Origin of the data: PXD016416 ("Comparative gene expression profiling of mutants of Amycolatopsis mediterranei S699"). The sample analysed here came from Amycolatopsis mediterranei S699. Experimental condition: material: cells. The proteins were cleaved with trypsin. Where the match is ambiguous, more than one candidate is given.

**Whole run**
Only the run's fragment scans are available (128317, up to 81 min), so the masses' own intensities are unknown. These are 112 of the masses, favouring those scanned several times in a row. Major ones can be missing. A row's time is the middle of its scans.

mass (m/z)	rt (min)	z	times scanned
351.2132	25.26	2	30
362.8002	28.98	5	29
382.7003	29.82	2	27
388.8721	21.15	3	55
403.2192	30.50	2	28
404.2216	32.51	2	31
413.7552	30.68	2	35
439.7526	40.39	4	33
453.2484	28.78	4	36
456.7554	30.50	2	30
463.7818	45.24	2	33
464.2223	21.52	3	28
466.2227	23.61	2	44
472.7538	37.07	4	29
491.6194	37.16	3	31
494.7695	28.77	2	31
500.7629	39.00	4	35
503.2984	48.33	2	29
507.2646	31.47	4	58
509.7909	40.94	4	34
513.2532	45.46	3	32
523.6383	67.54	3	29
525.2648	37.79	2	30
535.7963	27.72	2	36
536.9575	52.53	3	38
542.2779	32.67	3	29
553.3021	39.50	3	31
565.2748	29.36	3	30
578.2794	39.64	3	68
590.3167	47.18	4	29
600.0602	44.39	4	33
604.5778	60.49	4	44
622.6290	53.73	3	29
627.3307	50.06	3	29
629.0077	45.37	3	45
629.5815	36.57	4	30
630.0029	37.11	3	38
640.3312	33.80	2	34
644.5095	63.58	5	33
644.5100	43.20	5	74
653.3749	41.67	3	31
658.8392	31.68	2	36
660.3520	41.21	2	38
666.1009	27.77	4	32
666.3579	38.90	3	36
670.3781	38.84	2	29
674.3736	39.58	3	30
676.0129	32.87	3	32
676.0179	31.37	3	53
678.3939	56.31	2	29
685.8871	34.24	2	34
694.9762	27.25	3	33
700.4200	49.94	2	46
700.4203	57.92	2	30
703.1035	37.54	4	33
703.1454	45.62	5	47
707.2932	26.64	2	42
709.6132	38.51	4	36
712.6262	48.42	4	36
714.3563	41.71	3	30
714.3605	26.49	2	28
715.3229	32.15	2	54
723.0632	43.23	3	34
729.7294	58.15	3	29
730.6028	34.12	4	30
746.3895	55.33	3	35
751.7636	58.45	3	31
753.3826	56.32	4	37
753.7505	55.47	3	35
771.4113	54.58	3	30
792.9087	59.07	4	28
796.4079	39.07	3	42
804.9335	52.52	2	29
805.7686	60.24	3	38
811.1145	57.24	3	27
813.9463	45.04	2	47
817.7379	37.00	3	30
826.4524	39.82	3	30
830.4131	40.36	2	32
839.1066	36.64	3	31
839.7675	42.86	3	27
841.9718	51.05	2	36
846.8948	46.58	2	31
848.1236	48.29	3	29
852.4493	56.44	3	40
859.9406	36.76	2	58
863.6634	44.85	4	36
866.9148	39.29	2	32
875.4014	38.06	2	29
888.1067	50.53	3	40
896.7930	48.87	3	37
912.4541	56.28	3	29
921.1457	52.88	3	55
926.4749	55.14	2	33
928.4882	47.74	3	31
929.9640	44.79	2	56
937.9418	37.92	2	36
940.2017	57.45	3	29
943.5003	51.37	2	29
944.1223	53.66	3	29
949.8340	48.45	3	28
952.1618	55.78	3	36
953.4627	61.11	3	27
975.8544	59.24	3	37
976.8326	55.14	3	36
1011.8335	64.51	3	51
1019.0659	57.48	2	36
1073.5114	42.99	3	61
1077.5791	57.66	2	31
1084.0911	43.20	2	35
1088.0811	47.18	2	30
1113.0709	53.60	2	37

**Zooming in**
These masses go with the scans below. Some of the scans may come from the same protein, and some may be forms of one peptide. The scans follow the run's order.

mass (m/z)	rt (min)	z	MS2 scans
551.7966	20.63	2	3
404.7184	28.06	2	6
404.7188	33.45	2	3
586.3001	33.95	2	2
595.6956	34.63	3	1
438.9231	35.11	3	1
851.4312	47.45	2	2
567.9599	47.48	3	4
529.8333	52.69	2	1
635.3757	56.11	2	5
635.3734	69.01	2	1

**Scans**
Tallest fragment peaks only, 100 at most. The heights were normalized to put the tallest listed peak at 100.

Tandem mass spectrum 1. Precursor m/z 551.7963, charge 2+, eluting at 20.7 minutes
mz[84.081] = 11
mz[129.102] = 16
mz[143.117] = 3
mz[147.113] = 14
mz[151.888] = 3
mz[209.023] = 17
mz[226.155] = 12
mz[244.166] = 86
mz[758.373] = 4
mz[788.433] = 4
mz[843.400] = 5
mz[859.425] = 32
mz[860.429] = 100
Peaks accounted for:
147.113  y1
244.166  y2
788.433  y8
859.425  b9
129.102  y1-H2O
226.155  y2-H2O
84.081  imm(K-NH3)
Top hit: SVQFGGVPSPK - uncertain
Protein: HxlR family transcriptional regulator (RAM_35695, A0A9R0P3B9), if the peptide is right

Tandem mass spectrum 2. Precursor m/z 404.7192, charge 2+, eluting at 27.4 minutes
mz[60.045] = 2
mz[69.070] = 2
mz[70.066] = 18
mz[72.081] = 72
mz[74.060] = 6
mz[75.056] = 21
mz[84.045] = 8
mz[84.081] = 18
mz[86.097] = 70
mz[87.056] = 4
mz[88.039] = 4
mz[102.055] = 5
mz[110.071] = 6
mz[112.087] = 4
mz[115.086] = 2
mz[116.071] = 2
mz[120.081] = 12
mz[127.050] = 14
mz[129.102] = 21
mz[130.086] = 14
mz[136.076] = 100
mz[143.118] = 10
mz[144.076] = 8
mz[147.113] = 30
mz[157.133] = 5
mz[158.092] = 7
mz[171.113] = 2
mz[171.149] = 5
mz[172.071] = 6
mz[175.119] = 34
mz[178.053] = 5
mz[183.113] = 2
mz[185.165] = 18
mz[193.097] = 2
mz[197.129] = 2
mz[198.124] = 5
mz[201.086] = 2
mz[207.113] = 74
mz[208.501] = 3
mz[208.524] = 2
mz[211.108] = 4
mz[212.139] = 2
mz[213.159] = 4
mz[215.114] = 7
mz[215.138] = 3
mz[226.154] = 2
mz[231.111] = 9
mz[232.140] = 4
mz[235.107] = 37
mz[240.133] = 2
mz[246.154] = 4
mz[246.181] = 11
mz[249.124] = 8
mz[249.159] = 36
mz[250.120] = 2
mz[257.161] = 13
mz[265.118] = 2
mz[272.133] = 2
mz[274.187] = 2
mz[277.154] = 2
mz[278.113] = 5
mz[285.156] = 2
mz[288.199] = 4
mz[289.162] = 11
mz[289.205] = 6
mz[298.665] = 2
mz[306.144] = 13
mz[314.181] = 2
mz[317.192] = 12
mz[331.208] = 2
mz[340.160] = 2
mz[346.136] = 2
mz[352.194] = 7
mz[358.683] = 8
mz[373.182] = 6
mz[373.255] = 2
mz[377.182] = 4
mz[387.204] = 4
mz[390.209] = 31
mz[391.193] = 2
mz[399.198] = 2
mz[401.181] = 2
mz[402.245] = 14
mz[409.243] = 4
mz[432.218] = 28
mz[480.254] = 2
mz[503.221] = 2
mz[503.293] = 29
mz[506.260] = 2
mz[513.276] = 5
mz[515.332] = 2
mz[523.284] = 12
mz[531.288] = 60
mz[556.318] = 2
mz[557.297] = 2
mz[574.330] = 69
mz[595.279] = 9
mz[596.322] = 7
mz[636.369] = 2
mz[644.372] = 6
Peaks accounted for:
175.119  y1
232.140  y2
289.162  y3
390.209  y4
503.293  y5
574.330  y6
235.107  b2
306.144  b3
158.092  y1-NH3
215.114  y2-NH3
272.133  y3-NH3
373.182  y4-NH3
556.318  y6-H2O
207.113  a2
197.129  internal LT-H2O
215.138  internal LT
74.060  imm(T)
86.097  imm(L/I)
112.087  imm(R-NH3)
136.076  imm(Y)
Top hit: AYALTGGR - secure
Protein: DUF742 domain-containing protein (RAM_26840, A0A9R0UAN6)

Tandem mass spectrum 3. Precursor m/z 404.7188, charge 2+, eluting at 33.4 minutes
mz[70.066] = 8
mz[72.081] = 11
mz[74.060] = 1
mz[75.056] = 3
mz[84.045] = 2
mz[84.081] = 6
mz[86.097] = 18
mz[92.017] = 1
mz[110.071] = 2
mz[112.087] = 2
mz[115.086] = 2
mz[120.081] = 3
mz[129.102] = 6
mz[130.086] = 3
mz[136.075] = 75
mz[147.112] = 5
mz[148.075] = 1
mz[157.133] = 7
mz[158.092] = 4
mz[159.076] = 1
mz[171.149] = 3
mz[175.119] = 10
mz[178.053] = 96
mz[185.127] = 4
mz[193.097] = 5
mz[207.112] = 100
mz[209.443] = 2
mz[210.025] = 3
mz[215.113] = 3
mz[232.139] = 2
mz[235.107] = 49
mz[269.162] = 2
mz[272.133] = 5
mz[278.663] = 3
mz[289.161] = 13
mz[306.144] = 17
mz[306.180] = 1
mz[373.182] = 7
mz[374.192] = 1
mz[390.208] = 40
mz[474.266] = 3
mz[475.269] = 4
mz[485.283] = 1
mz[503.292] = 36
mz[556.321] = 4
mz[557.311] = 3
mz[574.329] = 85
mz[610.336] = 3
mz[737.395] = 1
The same precursor as scan 2, but 6 min later. Shared peaks include that scan's b2, b3, y1, y2, y3, y4, y5 and y6.
Peaks accounted for:
175.119  y1
232.139  y2
289.161  y3
390.208  y4
503.292  y5
574.329  y6
737.395  y7
235.107  b2
306.144  b3
158.092  y1-NH3
215.113  y2-NH3
272.133  y3-NH3
373.182  y4-NH3
485.283  y5-H2O
556.321  y6-H2O
278.663  y6-H2O^2
207.112  a2
157.133  internal AL-CO
159.076  internal TG
185.127  internal AL
74.060  imm(T)
86.097  imm(L/I)
112.087  imm(R-NH3)
136.075  imm(Y)
Top hit: AYALTGGR - secure
Protein: DUF742 domain-containing protein (RAM_26840, A0A9R0UAN6)

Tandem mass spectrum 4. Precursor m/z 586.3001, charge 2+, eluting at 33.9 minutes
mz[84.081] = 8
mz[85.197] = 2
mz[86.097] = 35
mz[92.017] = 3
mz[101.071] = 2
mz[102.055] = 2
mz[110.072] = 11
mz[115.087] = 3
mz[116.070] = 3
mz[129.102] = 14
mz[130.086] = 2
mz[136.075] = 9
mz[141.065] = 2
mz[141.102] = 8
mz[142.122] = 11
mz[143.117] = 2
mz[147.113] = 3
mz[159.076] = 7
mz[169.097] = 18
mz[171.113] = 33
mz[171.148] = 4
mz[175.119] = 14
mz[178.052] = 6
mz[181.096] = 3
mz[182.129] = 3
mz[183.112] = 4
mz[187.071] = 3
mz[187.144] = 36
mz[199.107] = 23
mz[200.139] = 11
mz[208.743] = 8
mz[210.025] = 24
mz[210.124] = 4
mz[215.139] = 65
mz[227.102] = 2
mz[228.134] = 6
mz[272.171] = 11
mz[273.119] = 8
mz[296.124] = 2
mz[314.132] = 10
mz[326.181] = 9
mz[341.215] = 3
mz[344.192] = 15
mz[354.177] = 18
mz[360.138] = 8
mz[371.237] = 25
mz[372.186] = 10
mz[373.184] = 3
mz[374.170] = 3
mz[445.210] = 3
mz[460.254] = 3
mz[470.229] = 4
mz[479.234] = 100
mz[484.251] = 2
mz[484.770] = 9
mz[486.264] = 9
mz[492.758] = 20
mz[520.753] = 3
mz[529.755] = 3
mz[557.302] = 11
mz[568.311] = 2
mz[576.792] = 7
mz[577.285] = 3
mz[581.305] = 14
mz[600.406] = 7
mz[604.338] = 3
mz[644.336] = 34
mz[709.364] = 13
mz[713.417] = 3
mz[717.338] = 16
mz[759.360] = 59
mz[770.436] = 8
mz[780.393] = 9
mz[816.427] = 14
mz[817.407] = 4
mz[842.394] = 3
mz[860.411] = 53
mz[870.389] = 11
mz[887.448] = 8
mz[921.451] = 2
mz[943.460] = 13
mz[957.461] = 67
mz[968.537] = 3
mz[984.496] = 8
Peaks accounted for:
175.119  y1
272.171  y2
371.237  y3
486.264  y4
557.302  y5
644.336  y6
759.360  y7
860.411  y8
957.461  y9
479.234  y9^2
529.755  y10^2
215.139  b2
842.394  y8-H2O
470.229  y9-H2O^2
520.753  y10-H2O^2
187.144  a2
141.065  internal SA-H2O
159.076  internal SA
171.113  internal TP-CO
181.096  internal TP-H2O
187.071  internal AD
199.107  internal TP
296.124  internal PTD-H2O
314.132  internal PTD
86.097  imm(L/I)
Top hit: ITPTDSADVPR - secure
Protein: Uncharacterized protein (RAM_27420, A0A9R0UAP9)

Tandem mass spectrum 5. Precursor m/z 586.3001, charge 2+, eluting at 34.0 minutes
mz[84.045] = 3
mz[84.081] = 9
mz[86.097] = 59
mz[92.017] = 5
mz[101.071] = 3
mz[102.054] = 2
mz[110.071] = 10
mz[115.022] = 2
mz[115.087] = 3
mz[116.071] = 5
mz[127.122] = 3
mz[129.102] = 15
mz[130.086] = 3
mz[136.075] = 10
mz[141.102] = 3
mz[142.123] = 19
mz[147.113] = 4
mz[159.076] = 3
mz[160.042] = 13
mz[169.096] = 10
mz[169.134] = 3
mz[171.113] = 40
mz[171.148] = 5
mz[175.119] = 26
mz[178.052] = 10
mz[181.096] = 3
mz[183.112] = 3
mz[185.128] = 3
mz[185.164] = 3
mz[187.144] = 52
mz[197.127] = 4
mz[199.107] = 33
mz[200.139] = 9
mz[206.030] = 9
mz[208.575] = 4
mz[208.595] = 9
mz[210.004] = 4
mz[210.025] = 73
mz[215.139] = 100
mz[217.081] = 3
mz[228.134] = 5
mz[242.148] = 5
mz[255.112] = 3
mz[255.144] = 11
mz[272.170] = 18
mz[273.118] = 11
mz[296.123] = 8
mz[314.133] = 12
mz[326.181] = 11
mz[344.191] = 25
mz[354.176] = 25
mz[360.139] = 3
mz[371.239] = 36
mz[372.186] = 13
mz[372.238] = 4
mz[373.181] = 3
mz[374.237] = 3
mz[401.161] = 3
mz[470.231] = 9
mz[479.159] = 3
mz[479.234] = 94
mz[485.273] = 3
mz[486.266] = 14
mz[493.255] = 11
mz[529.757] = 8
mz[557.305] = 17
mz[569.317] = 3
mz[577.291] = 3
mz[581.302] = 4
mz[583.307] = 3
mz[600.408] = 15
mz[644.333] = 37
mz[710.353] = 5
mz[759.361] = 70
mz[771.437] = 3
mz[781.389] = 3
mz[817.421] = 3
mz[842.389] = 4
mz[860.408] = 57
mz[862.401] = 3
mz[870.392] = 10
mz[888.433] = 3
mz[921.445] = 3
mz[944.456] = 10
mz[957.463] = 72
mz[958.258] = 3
Same precursor as scan 4 and at about the same time. The peaks in common include that scan's y4, y5, y6, y7, y8, y9, y9^2 and y10^2.
Peaks accounted for:
175.119  y1
272.170  y2
371.239  y3
486.266  y4
557.305  y5
644.333  y6
759.361  y7
860.408  y8
957.463  y9
479.234  y9^2
529.757  y10^2
215.139  b2
255.144  y2-NH3
470.231  y9-H2O^2
197.127  b2-H2O
187.144  a2
577.291  precursor-H2O^2
159.076  internal SA
171.113  internal TP-CO
181.096  internal TP-H2O
199.107  internal TP
217.081  internal TD
296.123  internal PTD-H2O
314.133  internal PTD
86.097  imm(L/I)
Top hit: ITPTDSADVPR - secure
Protein: Uncharacterized protein (RAM_27420, A0A9R0UAP9)

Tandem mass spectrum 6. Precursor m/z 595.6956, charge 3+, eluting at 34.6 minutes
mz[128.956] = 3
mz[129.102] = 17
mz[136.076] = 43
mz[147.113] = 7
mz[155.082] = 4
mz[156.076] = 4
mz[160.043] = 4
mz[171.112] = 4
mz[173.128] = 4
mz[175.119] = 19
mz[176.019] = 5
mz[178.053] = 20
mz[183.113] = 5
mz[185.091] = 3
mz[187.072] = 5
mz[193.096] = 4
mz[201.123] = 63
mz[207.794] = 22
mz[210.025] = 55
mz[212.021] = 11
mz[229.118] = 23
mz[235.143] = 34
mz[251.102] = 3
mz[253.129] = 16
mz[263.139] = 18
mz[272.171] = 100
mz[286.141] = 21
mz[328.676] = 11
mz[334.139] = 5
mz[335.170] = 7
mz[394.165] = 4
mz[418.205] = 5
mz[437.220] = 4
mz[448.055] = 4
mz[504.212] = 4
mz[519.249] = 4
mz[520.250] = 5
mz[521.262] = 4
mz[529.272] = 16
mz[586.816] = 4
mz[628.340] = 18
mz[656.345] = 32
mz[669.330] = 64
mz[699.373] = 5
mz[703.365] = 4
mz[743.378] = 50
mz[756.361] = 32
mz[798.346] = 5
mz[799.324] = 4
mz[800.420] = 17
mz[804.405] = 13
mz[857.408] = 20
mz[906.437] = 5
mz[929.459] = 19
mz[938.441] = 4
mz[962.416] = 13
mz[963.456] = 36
Peaks accounted for: no assignments
Top hit: unidentified

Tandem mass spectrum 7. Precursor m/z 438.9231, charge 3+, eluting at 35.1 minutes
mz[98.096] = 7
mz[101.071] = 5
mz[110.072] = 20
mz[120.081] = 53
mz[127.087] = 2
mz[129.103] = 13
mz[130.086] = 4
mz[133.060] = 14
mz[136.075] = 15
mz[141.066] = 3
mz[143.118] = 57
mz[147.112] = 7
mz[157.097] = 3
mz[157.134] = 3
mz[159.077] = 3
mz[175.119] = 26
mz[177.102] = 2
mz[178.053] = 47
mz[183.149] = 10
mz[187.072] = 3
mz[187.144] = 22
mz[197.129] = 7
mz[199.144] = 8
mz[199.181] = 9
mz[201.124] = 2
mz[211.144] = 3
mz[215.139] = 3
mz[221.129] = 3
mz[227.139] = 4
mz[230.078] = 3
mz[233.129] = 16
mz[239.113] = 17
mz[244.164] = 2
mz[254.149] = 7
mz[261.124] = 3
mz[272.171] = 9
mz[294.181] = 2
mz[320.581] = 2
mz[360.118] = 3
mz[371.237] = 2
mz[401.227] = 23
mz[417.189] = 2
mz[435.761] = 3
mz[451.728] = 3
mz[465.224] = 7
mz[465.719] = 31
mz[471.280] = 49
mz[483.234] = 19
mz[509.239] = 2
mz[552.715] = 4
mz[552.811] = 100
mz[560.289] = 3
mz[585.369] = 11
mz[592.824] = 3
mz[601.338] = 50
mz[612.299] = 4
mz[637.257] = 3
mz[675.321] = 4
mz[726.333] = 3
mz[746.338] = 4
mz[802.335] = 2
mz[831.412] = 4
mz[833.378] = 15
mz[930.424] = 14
Peaks accounted for:
175.119  y1
585.369  y5
371.237  y6^2
435.761  y7^2
471.280  y8^2
552.811  y9^2
601.338  y10^2
401.227  y10^3
211.144  b2
592.824  y10-NH3^2
183.149  a2
136.075  imm(Y)
Top hit: LPYAERPLTVR - secure
Protein: Condensation domain-containing protein involved in non-ribosomal peptide synthesis (RAM_31950, A0A9R0UBL7)

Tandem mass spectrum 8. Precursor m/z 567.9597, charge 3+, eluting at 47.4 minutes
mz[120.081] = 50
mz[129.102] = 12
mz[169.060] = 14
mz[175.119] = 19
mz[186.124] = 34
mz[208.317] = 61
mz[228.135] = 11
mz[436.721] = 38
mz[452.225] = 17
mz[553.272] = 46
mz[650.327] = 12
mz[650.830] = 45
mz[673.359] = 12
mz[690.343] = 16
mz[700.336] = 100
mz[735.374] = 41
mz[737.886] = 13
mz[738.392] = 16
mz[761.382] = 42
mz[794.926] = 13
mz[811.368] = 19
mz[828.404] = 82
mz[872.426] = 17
Peaks accounted for:
175.119  y1
452.225  y3
553.272  y4
700.336  y5
828.404  y6
186.124  b2
690.343  b6
761.382  b7
811.368  y6-NH3
120.081  imm(F)
Top hit: GKDFEIALQFTNYR - secure
Protein: Nucleotide-binding protein RAM_02965 (RAM_02965, A0A9R0NR51)

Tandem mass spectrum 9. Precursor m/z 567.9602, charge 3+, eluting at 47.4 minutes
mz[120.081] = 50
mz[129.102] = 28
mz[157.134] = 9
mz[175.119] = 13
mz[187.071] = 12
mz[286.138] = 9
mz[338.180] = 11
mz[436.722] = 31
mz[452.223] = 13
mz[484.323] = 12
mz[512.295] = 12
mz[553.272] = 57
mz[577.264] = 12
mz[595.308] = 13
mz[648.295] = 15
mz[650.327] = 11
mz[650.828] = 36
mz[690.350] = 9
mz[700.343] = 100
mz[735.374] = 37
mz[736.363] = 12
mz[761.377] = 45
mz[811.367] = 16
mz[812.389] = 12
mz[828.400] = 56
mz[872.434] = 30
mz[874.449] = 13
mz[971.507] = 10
Same precursor as scan 8 and at about the same time. The peaks in common include that scan's b6, b7, y1, y3, y4, y5 and y6.
Peaks accounted for:
175.119  y1
338.180  y2
452.223  y3
553.272  y4
700.343  y5
828.400  y6
577.264  b5
690.350  b6
761.377  b7
811.367  y6-NH3
120.081  imm(F)
Top hit: GKDFEIALQFTNYR - secure
Protein: Nucleotide-binding protein RAM_02965 (RAM_02965, A0A9R0NR51)

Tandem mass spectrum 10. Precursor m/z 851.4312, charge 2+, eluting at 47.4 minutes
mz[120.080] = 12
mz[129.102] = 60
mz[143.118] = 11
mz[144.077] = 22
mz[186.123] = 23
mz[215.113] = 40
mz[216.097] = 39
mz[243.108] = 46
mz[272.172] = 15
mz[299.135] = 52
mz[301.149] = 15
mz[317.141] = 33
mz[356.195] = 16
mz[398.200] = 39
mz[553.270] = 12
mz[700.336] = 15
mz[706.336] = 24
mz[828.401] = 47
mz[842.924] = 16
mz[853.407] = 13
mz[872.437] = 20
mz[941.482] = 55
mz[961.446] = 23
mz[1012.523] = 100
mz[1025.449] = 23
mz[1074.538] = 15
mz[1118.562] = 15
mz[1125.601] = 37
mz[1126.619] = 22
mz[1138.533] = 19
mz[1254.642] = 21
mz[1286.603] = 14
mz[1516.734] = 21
The same neutral mass as scan 8, at another charge and at about the same time. Shared peaks include scan 8's b2, y4, y5 and y6.
Peaks accounted for:
553.270  y4
700.336  y5
828.401  y6
941.482  y7
1012.523  y8
1125.601  y9
1254.642  y10
1516.734  y12
186.123  b2
301.149  b3
842.924  precursor-NH3^2
216.097  internal TN
120.080  imm(F)
Top hit: GKDFEIALQFTNYR - secure
Protein: Nucleotide-binding protein RAM_02965 (RAM_02965, A0A9R0NR51)

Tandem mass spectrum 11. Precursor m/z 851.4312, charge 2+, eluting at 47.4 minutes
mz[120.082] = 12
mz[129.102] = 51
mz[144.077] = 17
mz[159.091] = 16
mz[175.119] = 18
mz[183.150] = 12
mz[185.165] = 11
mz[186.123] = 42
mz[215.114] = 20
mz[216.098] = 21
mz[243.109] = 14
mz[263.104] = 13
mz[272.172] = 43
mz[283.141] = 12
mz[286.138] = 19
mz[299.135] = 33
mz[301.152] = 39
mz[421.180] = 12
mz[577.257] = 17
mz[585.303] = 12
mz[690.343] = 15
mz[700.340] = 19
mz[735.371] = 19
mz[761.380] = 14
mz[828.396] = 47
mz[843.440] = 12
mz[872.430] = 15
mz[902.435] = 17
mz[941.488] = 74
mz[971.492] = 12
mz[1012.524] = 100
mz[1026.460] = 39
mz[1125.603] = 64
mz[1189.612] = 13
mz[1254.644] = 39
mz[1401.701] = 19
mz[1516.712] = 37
Same precursor as scan 10 and at about the same time. Recurring here: scan 10's b2, b3, y5, y6, y7, y8, y9 and y10.
Peaks accounted for:
175.119  y1
700.340  y5
828.396  y6
941.488  y7
1012.524  y8
1125.603  y9
1254.644  y10
1401.701  y11
186.123  b2
301.152  b3
577.257  b5
690.343  b6
761.380  b7
283.141  b3-H2O
216.098  internal TN
263.104  internal DF
120.082  imm(F)
Top hit: GKDFEIALQFTNYR - secure
Protein: Nucleotide-binding protein RAM_02965 (RAM_02965, A0A9R0NR51)

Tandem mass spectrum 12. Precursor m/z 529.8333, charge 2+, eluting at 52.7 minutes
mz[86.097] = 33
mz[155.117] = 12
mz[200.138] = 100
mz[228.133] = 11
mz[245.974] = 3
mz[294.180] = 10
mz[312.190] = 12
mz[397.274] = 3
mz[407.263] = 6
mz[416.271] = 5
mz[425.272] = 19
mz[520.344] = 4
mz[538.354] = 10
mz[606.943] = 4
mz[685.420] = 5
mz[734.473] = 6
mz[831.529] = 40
Peaks accounted for: no assignments
Top hit: unassigned

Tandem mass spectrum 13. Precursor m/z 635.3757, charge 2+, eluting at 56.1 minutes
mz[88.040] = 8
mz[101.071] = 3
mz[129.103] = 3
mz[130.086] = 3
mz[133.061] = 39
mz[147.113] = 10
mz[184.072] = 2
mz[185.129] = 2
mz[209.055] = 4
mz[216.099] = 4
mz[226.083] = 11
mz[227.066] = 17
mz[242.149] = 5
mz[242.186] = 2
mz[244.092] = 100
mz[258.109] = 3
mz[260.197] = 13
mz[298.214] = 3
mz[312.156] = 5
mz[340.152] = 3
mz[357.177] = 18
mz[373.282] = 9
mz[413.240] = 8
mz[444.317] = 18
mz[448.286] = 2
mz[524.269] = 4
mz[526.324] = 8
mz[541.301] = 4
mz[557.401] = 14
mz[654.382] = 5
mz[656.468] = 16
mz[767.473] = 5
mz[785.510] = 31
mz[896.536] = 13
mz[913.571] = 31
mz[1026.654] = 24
Peaks accounted for:
147.113  y1
260.197  y2
373.282  y3
444.317  y4
557.401  y5
656.468  y6
785.510  y7
913.571  y8
1026.654  y9
244.092  b2
357.177  b3
129.103  y1-H2O
130.086  y1-NH3
242.186  y2-H2O
896.536  y8-NH3
448.286  y8-H2O^2
226.083  b2-H2O
227.066  b2-NH3
340.152  b3-NH3
88.040  a1
216.099  a2
185.129  internal IA
242.149  internal QL
258.109  internal QE
298.214  internal IAL
413.240  internal EVIA
101.071  imm(Q)
Top hit: DQLQEVIALLK - secure
Protein: Nucleotide-binding protein RAM_02965 (RAM_02965, A0A9R0NR51)

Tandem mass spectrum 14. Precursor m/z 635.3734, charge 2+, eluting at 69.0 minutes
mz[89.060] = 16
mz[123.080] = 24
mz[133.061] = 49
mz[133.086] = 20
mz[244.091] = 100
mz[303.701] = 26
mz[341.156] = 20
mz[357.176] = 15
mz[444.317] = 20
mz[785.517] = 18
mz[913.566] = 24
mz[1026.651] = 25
The same precursor as scan 13, but 13 min later. The peaks in common include scan 13's b2, b3, y4, y7, y8 and y9.
Peaks accounted for:
444.317  y4
785.517  y7
913.566  y8
1026.651  y9
244.091  b2
357.176  b3
Top hit: DQLQEVIALLK - probable
Protein: Nucleotide-binding protein RAM_02965 (RAM_02965, A0A9R0NR51)

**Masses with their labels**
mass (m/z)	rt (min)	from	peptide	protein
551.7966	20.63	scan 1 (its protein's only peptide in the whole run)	SVQFGGVPSPK (uncertain)	HxlR family transcriptional regulator (A0A9R0P3B9), if the peptide is right (rests on one peptide)
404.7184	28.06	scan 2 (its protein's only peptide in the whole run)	AYALTGGR	DUF742 domain-containing protein (A0A9R0UAN6) (rests on one peptide)
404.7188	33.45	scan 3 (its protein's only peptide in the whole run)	AYALTGGR	DUF742 domain-containing protein (A0A9R0UAN6) (rests on one peptide)
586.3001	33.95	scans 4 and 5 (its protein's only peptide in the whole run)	ITPTDSADVPR	Uncharacterized protein (A0A9R0UAP9) (rests on one peptide)
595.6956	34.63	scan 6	no label	-
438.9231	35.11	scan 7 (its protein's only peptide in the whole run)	LPYAERPLTVR	Condensation domain-containing protein involved in non-ribosomal peptide synthesis (A0A9R0UBL7) (rests on one peptide)
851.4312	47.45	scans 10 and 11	GKDFEIALQFTNYR	Nucleotide-binding protein RAM_02965 (A0A9R0NR51)
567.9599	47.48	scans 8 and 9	GKDFEIALQFTNYR	Nucleotide-binding protein RAM_02965 (A0A9R0NR51)
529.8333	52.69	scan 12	no label	-
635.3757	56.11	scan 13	DQLQEVIALLK	Nucleotide-binding protein RAM_02965 (A0A9R0NR51)
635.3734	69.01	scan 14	DQLQEVIALLK	Nucleotide-binding protein RAM_02965 (A0A9R0NR51)

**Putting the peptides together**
- Scans 8, 9, 10, 11, 13 and 14: 2 peptides of Nucleotide-binding protein RAM_02965 (RAM_02965, A0A9R0NR51). These scans cover residues 139-163 of its 163 residues.